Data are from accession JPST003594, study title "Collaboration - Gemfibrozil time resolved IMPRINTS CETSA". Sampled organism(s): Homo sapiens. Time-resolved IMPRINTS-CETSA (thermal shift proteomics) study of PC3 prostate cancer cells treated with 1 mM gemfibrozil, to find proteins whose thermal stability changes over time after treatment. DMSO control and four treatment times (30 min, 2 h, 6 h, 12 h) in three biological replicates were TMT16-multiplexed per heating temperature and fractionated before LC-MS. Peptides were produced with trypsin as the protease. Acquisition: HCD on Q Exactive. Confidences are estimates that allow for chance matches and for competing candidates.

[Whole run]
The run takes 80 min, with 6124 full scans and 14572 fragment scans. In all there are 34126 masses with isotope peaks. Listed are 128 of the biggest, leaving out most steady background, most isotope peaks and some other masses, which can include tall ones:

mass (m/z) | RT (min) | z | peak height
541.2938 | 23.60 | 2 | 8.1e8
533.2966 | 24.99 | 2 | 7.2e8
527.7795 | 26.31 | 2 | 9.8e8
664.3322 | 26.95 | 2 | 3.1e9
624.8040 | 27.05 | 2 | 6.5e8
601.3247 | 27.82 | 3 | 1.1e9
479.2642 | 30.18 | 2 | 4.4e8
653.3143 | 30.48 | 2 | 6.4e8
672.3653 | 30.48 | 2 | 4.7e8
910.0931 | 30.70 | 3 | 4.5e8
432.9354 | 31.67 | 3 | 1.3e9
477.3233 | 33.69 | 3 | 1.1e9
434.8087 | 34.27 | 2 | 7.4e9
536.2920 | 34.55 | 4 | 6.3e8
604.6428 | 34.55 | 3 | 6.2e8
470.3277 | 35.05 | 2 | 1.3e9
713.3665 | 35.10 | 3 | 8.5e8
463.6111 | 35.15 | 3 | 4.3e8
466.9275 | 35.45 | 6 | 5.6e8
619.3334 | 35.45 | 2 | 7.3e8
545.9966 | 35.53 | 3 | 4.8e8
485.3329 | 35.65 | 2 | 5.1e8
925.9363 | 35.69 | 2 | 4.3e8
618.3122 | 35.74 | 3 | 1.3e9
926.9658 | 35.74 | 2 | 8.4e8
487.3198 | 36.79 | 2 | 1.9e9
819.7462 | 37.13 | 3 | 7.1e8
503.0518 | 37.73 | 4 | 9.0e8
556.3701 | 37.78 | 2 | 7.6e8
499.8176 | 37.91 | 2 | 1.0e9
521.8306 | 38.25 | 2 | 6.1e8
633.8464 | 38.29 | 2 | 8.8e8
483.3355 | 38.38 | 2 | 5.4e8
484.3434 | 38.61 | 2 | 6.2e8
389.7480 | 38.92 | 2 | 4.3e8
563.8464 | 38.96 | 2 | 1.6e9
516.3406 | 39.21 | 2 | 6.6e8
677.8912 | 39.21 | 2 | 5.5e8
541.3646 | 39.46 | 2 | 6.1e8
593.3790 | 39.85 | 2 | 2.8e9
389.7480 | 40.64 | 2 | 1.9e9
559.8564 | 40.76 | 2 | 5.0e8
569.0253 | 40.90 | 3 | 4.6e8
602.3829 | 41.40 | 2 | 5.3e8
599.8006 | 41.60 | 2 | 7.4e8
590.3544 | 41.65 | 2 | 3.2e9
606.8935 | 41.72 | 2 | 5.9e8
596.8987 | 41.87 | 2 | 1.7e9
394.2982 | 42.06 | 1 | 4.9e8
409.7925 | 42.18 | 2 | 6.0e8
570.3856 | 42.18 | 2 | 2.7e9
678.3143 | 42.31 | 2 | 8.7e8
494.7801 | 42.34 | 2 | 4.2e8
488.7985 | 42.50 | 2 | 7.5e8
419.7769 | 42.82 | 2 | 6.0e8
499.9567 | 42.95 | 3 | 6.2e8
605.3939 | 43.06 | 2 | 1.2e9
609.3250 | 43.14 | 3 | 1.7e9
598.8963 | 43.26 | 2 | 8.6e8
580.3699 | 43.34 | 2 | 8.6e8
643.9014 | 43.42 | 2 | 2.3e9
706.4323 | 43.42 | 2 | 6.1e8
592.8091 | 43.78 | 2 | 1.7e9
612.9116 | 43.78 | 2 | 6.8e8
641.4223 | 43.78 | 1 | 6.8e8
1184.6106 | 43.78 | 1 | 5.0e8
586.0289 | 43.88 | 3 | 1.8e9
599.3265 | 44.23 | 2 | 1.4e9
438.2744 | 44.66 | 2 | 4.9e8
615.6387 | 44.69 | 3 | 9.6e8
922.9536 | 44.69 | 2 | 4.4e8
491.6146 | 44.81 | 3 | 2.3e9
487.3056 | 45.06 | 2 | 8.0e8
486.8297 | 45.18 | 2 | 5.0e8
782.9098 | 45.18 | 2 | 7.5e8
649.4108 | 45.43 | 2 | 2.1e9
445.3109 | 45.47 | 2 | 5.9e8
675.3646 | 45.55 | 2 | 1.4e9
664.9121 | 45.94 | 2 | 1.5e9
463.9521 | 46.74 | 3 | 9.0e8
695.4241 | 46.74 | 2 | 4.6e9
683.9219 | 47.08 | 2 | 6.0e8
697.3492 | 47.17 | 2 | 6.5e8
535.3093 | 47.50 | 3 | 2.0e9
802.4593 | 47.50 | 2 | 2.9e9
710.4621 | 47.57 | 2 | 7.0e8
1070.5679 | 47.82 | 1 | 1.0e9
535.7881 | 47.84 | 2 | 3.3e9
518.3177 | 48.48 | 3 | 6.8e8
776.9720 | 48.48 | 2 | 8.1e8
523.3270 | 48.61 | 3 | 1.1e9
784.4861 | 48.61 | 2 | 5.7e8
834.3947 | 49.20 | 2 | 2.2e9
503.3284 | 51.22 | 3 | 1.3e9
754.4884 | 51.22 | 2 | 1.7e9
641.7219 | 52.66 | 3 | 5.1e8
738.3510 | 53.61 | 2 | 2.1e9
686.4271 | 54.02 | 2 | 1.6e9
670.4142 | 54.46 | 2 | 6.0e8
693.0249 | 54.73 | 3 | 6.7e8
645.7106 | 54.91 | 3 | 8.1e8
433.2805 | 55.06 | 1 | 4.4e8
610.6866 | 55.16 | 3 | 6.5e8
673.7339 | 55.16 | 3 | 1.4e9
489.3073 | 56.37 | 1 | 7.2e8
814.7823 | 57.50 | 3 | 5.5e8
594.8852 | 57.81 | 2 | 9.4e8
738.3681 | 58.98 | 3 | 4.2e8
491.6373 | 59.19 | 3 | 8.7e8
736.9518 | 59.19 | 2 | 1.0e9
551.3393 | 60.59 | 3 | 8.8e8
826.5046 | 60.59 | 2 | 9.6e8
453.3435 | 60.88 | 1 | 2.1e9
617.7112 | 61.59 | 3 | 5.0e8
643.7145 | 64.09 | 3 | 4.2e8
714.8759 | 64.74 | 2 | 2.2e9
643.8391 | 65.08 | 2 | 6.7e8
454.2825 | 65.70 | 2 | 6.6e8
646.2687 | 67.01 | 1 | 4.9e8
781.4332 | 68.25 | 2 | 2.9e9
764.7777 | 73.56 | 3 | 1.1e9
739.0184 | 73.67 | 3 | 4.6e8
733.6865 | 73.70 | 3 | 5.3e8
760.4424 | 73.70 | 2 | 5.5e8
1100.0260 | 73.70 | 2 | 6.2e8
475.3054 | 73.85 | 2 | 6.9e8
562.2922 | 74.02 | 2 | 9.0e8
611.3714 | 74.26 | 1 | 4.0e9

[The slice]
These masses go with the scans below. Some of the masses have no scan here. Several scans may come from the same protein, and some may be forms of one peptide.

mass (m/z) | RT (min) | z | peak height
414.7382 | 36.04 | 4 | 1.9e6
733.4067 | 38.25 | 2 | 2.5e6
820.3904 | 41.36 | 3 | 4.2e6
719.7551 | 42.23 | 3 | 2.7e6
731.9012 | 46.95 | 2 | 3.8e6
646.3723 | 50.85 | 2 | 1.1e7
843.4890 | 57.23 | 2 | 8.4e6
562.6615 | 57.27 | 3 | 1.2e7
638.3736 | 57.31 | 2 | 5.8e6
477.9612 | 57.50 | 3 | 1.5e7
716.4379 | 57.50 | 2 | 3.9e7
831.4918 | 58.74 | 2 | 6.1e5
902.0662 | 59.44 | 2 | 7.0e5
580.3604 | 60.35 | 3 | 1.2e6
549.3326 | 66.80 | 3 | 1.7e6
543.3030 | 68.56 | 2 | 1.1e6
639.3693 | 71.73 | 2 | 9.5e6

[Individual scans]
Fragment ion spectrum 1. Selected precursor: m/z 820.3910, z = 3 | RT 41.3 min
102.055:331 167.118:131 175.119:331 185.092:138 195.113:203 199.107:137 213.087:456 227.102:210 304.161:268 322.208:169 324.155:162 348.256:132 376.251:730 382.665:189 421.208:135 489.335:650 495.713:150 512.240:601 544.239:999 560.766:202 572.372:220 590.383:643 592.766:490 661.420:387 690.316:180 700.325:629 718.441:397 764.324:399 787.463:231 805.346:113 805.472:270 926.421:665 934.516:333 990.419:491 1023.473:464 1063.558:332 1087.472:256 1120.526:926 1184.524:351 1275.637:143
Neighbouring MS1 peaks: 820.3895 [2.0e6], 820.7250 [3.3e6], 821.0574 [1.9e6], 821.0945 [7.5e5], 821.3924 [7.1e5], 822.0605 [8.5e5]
Peak assignments: 175.119 -> y1; 304.161 -> y2; 764.324 -> y6; 382.665 -> y6++; 990.419 -> y8; 495.713 -> y8++; 1087.472 -> y9; 544.239 -> y9++; 1184.524 -> y10; 592.766 -> y10++; 376.251 -> b1; 489.335 -> b2; 590.383 -> b3; 661.420 -> b4; 718.441 -> b5; 805.472 -> b6; 934.516 -> b7; 1063.558 -> b8; 1275.637 -> b10; 700.325 -> y6-CH4SO; 926.421 -> y8-CH4SO; 1023.473 -> y9-CH4SO; 512.240 -> y9-CH4SO++; 1120.526 -> y10-CH4SO; 560.766 -> y10-CH4SO++; 572.372 -> b3-H2O; 787.463 -> b6-H2O; 348.256 -> a1; 167.118 -> internal-PP-CO; 185.092 -> internal-PD-CO; 195.113 -> internal-PP; 199.107 -> internal-EP-CO; 213.087 -> internal-PD; 227.102 -> internal-EP; 324.155 -> internal-PPE; 421.208 -> internal-PPPE; 102.055 -> Imm-E
First choice: [TMTpro]-AITAGSEEPDPPPEPM[Oxidation]SEER
Certainty: 98%

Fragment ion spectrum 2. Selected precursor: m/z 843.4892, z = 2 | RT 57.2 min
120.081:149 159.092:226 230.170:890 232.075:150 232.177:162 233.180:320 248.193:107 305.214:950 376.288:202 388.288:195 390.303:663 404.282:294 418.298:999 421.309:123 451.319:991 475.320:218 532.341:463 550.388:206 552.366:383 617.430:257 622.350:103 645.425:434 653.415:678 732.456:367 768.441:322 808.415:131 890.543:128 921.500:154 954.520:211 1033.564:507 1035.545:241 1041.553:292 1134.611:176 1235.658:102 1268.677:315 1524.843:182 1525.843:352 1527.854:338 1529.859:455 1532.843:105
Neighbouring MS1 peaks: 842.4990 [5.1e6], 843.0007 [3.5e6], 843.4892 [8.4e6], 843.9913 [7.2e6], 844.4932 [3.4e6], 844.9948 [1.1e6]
Peak assignments: 451.319 -> y1; 552.366 -> y2; 653.415 -> y3; 768.441 -> y4; 954.520 -> y5; 1041.553 -> y6; 1268.677 -> y9; 418.298 -> b1; 475.320 -> b2; 532.341 -> b3; 645.425 -> b4; 732.456 -> b5; 1033.564 -> b7; 1134.611 -> b8; 1235.658 -> b9; 390.303 -> a1; 617.430 -> a4; 159.092 -> Imm-W; 305.214 -> intact tag
First choice: [TMTpro]-IGGLSWDTTK[TMTpro]
Certainty: 99%

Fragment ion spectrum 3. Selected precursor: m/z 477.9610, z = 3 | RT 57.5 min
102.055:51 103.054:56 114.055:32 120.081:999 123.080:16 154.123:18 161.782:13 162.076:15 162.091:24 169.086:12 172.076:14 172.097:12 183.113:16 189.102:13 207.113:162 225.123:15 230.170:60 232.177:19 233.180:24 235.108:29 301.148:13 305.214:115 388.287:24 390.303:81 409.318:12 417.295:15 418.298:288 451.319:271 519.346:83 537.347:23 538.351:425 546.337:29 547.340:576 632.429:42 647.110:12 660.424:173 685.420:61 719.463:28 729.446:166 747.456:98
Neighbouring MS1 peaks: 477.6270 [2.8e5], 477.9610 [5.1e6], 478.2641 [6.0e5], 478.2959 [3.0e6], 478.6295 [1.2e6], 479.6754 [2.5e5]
Peak assignments: 451.319 -> y1; 538.351 -> y2; 685.420 -> y3; 418.298 -> b1; 547.340 -> b2; 660.424 -> b3; 747.456 -> b4; 729.446 -> b4-H2O; 390.303 -> a1; 519.346 -> a2; 632.429 -> a3; 719.463 -> a4; 207.113 -> internal-SF-CO; 235.108 -> internal-SF; 102.055 -> Imm-E; 120.081 -> Imm-F; 305.214 -> intact tag
First choice: [TMTpro]-LELSFSK[TMTpro]
Certainty: 99%

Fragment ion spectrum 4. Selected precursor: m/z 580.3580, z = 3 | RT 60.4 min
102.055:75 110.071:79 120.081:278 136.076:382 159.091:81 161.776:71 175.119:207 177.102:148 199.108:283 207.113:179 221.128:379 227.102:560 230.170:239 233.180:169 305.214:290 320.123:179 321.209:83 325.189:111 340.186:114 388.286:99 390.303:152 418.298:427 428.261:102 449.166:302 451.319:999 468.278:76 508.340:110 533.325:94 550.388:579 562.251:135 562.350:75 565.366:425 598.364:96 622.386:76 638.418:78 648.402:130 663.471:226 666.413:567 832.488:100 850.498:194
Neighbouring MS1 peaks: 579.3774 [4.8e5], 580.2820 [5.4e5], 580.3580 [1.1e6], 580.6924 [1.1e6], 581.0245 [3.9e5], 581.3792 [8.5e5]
Peak assignments: 451.319 -> y1; 550.388 -> y2; 663.471 -> y3; 418.298 -> b1; 565.366 -> b2; 666.413 -> b3; 850.498 -> b5; 648.402 -> b3-H2O; 832.488 -> b5-H2O; 390.303 -> a1; 638.418 -> a3; 199.108 -> internal-TP; 227.102 -> internal-PE; 340.186 -> internal-PEI; 102.055 -> Imm-E; 120.081 -> Imm-F; 305.214 -> intact tag
First choice: [TMTpro]-LFTPSPEIVK[TMTpro]
Certainty: 95%

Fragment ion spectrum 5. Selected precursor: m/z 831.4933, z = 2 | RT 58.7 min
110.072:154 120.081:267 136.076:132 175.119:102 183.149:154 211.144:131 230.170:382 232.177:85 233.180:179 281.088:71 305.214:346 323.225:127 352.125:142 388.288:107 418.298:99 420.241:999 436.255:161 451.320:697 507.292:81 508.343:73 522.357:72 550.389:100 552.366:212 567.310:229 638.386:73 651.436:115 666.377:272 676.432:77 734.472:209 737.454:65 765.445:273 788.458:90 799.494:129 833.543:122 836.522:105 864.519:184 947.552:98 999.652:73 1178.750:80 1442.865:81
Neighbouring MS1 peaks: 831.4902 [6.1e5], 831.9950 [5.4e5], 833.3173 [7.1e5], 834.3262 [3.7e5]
Peak assignments: 451.320 -> y1; 552.366 -> y2; 651.436 -> y3; 420.241 -> b1; 567.310 -> b2; 666.377 -> b3; 765.445 -> b4; 864.519 -> b5; 734.472 -> y4-CH4SO; 833.543 -> y5-CH4SO; 1178.750 -> y8-CH4SO; 947.552 -> b6-CH4SO; 638.386 -> a3; 737.454 -> a4; 836.522 -> a5; 799.494 -> p-CH4SO++; 120.081 -> Imm-F; 305.214 -> intact tag
First choice: [TMTpro]-N[Deamidated]FVVVM[Oxidation]VTK[TMTpro]
Certainty: 99%

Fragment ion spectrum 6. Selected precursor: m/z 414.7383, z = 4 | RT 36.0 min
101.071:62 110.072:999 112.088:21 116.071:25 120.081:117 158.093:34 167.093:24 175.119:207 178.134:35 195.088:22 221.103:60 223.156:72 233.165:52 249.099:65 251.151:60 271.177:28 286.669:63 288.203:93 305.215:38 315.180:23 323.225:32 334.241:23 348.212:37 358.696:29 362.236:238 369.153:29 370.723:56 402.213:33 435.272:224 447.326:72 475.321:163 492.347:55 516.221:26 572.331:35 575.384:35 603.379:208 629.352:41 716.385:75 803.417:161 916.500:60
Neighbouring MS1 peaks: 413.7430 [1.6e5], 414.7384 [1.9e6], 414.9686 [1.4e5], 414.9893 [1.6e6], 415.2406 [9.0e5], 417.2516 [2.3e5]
Peak assignments: 175.119 -> y1; 288.203 -> y2; 435.272 -> y3; 572.331 -> y4; 286.669 -> y4++; 629.352 -> y5; 315.180 -> y5++; 716.385 -> y6; 358.696 -> y6++; 803.417 -> y7; 402.213 -> y7++; 916.500 -> y8; 362.236 -> b1; 475.321 -> b2; 603.379 -> b3; 370.723 -> b4++; 158.093 -> y1-NH3; 271.177 -> y2-NH3; 334.241 -> a1; 447.326 -> a2; 575.384 -> a3; 167.093 -> internal-GH-CO; 195.088 -> internal-GH; 223.156 -> internal-HL-CO; 251.151 -> internal-HL; 369.153 -> internal-SSGH; 101.071 -> Imm-Q; 110.072 -> Imm-H; 112.088 -> Imm-R-NH3; 120.081 -> Imm-F; 305.215 -> intact tag
First choice: [TMTpro]-GLQHLSSGHFLR
Certainty: 99%

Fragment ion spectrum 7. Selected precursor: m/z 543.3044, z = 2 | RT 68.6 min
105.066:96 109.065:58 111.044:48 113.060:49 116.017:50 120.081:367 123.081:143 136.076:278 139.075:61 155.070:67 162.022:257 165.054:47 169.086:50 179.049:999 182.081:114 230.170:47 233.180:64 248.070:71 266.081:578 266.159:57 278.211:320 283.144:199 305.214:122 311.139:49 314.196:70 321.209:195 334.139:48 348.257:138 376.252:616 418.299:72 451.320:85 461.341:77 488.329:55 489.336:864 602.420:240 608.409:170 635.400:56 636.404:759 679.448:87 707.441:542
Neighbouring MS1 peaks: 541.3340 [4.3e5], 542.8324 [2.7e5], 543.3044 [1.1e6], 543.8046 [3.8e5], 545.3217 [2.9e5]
Peak assignments: 179.049 -> y1; 266.081 -> y2; 376.252 -> b1; 489.336 -> b2; 636.404 -> b3; 707.441 -> b4; 248.070 -> y2-H2O; 348.257 -> a1; 461.341 -> a2; 608.409 -> a3; 679.448 -> a4; 120.081 -> Imm-F; 305.214 -> intact tag
First choice: [TMTpro]-ALFAISC[Carbamidomethyl]
Certainty: 99%

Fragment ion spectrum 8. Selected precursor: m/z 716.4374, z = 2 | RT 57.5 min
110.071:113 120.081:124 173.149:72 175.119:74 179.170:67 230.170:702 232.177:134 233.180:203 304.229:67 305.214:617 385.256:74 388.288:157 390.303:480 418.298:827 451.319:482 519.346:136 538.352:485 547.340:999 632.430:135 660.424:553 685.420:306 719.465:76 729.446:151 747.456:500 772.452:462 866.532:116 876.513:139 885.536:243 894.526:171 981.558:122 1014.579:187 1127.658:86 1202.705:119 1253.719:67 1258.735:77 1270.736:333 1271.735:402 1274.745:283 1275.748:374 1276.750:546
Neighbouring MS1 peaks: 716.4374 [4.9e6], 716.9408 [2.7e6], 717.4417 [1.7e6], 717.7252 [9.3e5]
The same neutral mass as scan 3, at another charge and at about the same time. Recurring here: scan 3's b1, b2, b3, b4, y1, y2 and y3.
Peak assignments: 451.319 -> y1; 538.352 -> y2; 685.420 -> y3; 772.452 -> y4; 885.536 -> y5; 1014.579 -> y6; 418.298 -> b1; 547.340 -> b2; 660.424 -> b3; 747.456 -> b4; 894.526 -> b5; 981.558 -> b6; 729.446 -> b4-H2O; 876.513 -> b5-H2O; 390.303 -> a1; 519.346 -> a2; 632.430 -> a3; 719.465 -> a4; 866.532 -> a5; 120.081 -> Imm-F; 305.214 -> intact tag
First choice: [TMTpro]-LELSFSK[TMTpro]
Certainty: 99%

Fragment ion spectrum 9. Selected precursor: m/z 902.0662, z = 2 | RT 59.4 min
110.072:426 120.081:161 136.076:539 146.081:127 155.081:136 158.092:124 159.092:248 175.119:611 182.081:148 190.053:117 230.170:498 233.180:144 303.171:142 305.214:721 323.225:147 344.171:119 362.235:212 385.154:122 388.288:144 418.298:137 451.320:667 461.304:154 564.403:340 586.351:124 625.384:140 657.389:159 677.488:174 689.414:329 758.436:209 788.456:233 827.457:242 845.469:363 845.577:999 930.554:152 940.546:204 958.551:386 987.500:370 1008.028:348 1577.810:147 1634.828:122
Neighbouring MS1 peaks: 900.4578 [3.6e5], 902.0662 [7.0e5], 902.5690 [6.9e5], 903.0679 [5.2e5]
Peak assignments: 451.320 -> y1; 564.403 -> y2; 677.488 -> y3; 845.577 -> y5; 586.351 -> b3; 657.389 -> b4; 758.436 -> b5; 845.469 -> b6; 958.551 -> b7; 827.457 -> b6-H2O; 940.546 -> b7-H2O; 930.554 -> a7; 305.214 -> intact tag
First choice: [TMTpro]-PPSATSIPAILK[TMTpro]
Certainty: 99%

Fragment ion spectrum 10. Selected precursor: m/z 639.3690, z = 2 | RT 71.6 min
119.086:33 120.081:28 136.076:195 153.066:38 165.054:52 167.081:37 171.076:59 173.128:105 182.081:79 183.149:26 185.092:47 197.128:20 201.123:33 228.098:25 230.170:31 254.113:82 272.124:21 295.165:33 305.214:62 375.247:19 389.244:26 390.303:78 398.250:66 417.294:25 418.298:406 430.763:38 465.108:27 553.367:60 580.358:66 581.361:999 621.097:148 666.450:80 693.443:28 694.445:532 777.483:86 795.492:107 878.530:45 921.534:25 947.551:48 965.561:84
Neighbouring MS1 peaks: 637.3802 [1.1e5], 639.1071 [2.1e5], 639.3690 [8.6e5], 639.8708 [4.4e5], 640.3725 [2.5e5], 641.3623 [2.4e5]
Peak assignments: 182.081 -> y1; 295.165 -> y2; 418.298 -> b1; 581.361 -> b2; 694.445 -> b3; 795.492 -> b4; 777.483 -> b4-H2O; 878.530 -> b5-H2O; 965.561 -> b6-H2O; 390.303 -> a1; 553.367 -> a2; 666.450 -> a3; 173.128 -> internal-SL-CO; 201.123 -> internal-SL; 136.076 -> Imm-Y; 305.214 -> intact tag
First choice: [TMTpro]-LYITTSLY
Certainty: 99%

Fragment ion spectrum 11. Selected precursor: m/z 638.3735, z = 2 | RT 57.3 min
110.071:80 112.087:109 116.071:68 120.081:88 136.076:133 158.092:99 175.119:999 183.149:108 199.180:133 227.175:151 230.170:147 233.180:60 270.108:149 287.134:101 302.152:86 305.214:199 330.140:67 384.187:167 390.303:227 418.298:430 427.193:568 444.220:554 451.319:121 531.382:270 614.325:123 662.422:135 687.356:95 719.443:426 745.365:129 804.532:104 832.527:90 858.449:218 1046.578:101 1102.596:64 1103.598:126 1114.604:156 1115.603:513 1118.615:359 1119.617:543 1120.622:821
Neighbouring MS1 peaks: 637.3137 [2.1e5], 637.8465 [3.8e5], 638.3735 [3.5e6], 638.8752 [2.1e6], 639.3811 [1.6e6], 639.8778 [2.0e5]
Peak assignments: 175.119 -> y1; 444.220 -> y4; 614.325 -> y6; 745.365 -> y7; 858.449 -> y8; 418.298 -> b1; 531.382 -> b2; 662.422 -> b3; 719.443 -> b4; 832.527 -> b5; 158.092 -> y1-NH3; 330.140 -> y3-NH3; 427.193 -> y4-NH3; 390.303 -> a1; 804.532 -> a5; 270.108 -> internal-PGD; 302.152 -> internal-LMG; 112.087 -> Imm-R-NH3; 305.214 -> intact tag
First choice: [TMTpro]-LLMGIPGDR
Certainty: 99%

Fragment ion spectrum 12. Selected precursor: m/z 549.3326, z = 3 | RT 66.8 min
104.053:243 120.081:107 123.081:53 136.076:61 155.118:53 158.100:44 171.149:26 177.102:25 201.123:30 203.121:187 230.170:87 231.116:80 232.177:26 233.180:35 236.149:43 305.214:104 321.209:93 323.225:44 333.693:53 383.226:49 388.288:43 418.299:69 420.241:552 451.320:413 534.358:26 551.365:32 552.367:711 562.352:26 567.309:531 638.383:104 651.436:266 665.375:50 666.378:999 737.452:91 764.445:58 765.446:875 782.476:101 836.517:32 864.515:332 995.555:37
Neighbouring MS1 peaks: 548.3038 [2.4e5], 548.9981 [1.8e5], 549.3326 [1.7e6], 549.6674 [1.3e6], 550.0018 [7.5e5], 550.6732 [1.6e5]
Relative to scan 5, the neutral mass is about 16.00 Da lighter. Shared peaks include scan 5's b1, b2, b3, b4, b5, y1, y2 and y3.
Peak assignments: 451.320 -> y1; 552.367 -> y2; 651.436 -> y3; 782.476 -> y4; 420.241 -> b1; 567.309 -> b2; 666.378 -> b3; 765.446 -> b4; 864.515 -> b5; 995.555 -> b6; 534.358 -> y2-H2O; 383.226 -> y4-NH3++; 638.383 -> a3; 737.452 -> a4; 836.517 -> a5; 201.123 -> internal-VT; 203.121 -> internal-VM-CO; 231.116 -> internal-VM; 104.053 -> Imm-M; 120.081 -> Imm-F; 305.214 -> intact tag
First choice: [TMTpro]-N[Deamidated]FVVVMVTK[TMTpro]
Certainty: 99%

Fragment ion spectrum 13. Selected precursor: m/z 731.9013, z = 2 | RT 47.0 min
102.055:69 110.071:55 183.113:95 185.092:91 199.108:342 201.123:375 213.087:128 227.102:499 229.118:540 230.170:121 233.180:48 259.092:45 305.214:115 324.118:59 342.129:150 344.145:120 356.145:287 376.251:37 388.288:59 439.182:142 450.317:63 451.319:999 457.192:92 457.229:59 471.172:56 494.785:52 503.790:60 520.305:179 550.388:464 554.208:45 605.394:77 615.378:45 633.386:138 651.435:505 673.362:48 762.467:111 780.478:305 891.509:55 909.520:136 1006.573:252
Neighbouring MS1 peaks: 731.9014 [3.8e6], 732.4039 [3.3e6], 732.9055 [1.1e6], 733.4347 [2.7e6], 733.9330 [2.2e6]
Peak assignments: 451.319 -> y1; 550.388 -> y2; 651.435 -> y3; 780.478 -> y4; 909.520 -> y5; 1006.573 -> y6; 503.790 -> y6++; 229.118 -> b2; 457.229 -> b4; 762.467 -> y4-H2O; 891.509 -> y5-H2O; 494.785 -> y6-H2O++; 201.123 -> a2; 185.092 -> internal-DP-CO; 199.108 -> internal-PE-CO; 213.087 -> internal-DP; 227.102 -> internal-PE; 259.092 -> internal-EE; 324.118 -> internal-DPE-H2O; 342.129 -> internal-DPE; 344.145 -> internal-DID; 356.145 -> internal-PEE; 457.192 -> internal-PEET; 471.172 -> internal-DPEE; 102.055 -> Imm-E; 305.214 -> intact tag
First choice: IDIDPEETVK[TMTpro]
Certainty: 99%

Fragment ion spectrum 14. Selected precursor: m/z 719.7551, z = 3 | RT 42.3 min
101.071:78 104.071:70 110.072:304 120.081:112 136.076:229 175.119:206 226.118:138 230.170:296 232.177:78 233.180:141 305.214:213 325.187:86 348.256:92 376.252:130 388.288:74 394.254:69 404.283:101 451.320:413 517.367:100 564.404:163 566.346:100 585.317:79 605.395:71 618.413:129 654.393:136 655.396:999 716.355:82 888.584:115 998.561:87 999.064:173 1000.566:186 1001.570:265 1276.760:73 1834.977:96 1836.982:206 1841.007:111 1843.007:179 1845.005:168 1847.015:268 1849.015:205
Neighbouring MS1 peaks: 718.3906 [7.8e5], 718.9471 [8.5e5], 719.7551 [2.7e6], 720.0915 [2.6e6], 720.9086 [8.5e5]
Peak assignments: -
First choice: no reliable match

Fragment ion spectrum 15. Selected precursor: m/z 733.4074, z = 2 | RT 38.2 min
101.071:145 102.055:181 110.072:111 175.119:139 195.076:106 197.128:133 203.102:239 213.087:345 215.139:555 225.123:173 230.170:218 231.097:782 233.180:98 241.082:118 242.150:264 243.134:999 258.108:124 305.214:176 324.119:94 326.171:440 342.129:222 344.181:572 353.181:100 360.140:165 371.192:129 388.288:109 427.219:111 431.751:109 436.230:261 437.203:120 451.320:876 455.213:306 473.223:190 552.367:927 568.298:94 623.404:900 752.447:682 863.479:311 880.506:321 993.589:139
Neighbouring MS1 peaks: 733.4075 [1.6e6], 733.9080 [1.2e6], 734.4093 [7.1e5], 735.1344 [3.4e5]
Peak assignments: 451.320 -> y1; 552.367 -> y2; 623.404 -> y3; 752.447 -> y4; 880.506 -> y5; 993.589 -> y6; 243.134 -> b2; 344.181 -> b3; 473.223 -> b4; 863.479 -> y5-NH3; 431.751 -> y5-H2O++; 225.123 -> b2-H2O; 326.171 -> b3-H2O; 455.213 -> b4-H2O; 568.298 -> b5-H2O; 215.139 -> a2; 203.102 -> internal-ET-CO; 213.087 -> internal-ET-H2O; 231.097 -> internal-ET; 242.150 -> internal-LQ; 258.108 -> internal-QE; 342.129 -> internal-ETE-H2O; 353.181 -> internal-ELQ-H2O; 360.140 -> internal-ETE; 371.192 -> internal-ELQ; 101.071 -> Imm-Q; 102.055 -> Imm-E; 305.214 -> intact tag
First choice: LETELQEATK[TMTpro]
Certainty: 99%

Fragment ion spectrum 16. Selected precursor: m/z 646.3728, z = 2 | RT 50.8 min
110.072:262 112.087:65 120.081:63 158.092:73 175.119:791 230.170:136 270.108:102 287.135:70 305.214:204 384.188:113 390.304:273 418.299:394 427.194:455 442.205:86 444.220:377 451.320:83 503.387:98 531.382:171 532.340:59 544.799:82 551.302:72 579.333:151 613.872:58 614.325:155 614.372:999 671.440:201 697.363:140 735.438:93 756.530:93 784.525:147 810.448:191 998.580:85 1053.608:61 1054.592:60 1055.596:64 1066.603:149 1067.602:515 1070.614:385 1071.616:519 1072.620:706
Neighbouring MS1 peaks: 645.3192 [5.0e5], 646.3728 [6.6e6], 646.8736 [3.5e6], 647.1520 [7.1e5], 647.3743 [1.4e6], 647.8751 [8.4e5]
Compared with scan 11, this peptide measures about 16.00 Da heavier. The peaks in common include that scan's b1, b2, y1, y4 and y6. Moved by the same mass: scan 11's b4 to 735.438.
Peak assignments: 175.119 -> y1; 444.220 -> y4; 614.325 -> y6; 418.299 -> b1; 531.382 -> b2; 735.438 -> b4; 158.092 -> y1-NH3; 427.194 -> y4-NH3; 697.363 -> y7-CH4SO; 810.448 -> y8-CH4SO; 671.440 -> b4-CH4SO; 784.525 -> b5-CH4SO; 390.304 -> a1; 503.387 -> a2; 614.372 -> p-CH4SO++; 270.108 -> internal-PGD; 112.087 -> Imm-R-NH3; 305.214 -> intact tag
First choice: [TMTpro]-LLM[Oxidation]GIPGDR
Certainty: 99%

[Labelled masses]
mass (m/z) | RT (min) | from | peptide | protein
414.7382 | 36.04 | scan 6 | [TMTpro]-GLQHLSSGHFLR | AK4
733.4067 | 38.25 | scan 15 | LETELQEATK[TMTpro] | NMI
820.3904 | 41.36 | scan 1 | [TMTpro]-AITAGSEEPDPPPEPM[Oxidation]SEER | HSPBP1
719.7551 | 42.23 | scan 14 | unassigned | -
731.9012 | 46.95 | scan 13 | IDIDPEETVK[TMTpro] | RAD23B
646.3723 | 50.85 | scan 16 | [TMTpro]-LLM[Oxidation]GIPGDR | RAD23B
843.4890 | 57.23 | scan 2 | [TMTpro]-IGGLSWDTTK[TMTpro] | HNRNPD
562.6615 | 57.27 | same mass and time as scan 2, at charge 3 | [TMTpro]-IGGLSWDTTK[TMTpro] | HNRNPD
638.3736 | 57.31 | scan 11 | [TMTpro]-LLMGIPGDR | RAD23B
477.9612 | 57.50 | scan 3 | [TMTpro]-LELSFSK[TMTpro] | NMI
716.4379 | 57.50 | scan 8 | [TMTpro]-LELSFSK[TMTpro] | NMI
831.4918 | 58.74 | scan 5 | [TMTpro]-N[Deamidated]FVVVM[Oxidation]VTK[TMTpro] | RAD23B (or a close relative)
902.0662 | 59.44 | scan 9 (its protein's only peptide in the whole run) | [TMTpro]-PPSATSIPAILK[TMTpro] | PRPF19 (rests on one peptide)
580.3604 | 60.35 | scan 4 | [TMTpro]-LFTPSPEIVK[TMTpro] | PNPT1
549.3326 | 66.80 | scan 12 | [TMTpro]-N[Deamidated]FVVVMVTK[TMTpro] | RAD23B (or a close relative)
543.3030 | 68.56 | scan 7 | [TMTpro]-ALFAISC[Carbamidomethyl] | HSPBP1
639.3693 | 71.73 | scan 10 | [TMTpro]-LYITTSLY | SELENBP1

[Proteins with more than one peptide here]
- Scans 1 and 7: 2 peptides of Hsp70-binding protein 1 (HSPBP1, Q9NZL4). These scans cover residues 52-71 and 208-214 of its 359 residues.
- Scans 3, 8 and 15: 2 peptides of N-myc-interactor (NMI, Q13287). These scans cover residues 47-56 and 177-183 of its 307 residues.
- Scans 5, 11, 12, 13 and 16: 3 peptides of UV excision repair protein RAD23 homolog B (RAD23B, P54727). These scans cover residues 15-24, 68-76 and 225-233 of its 409 residues. 1 of the peptides could also come from a close relative.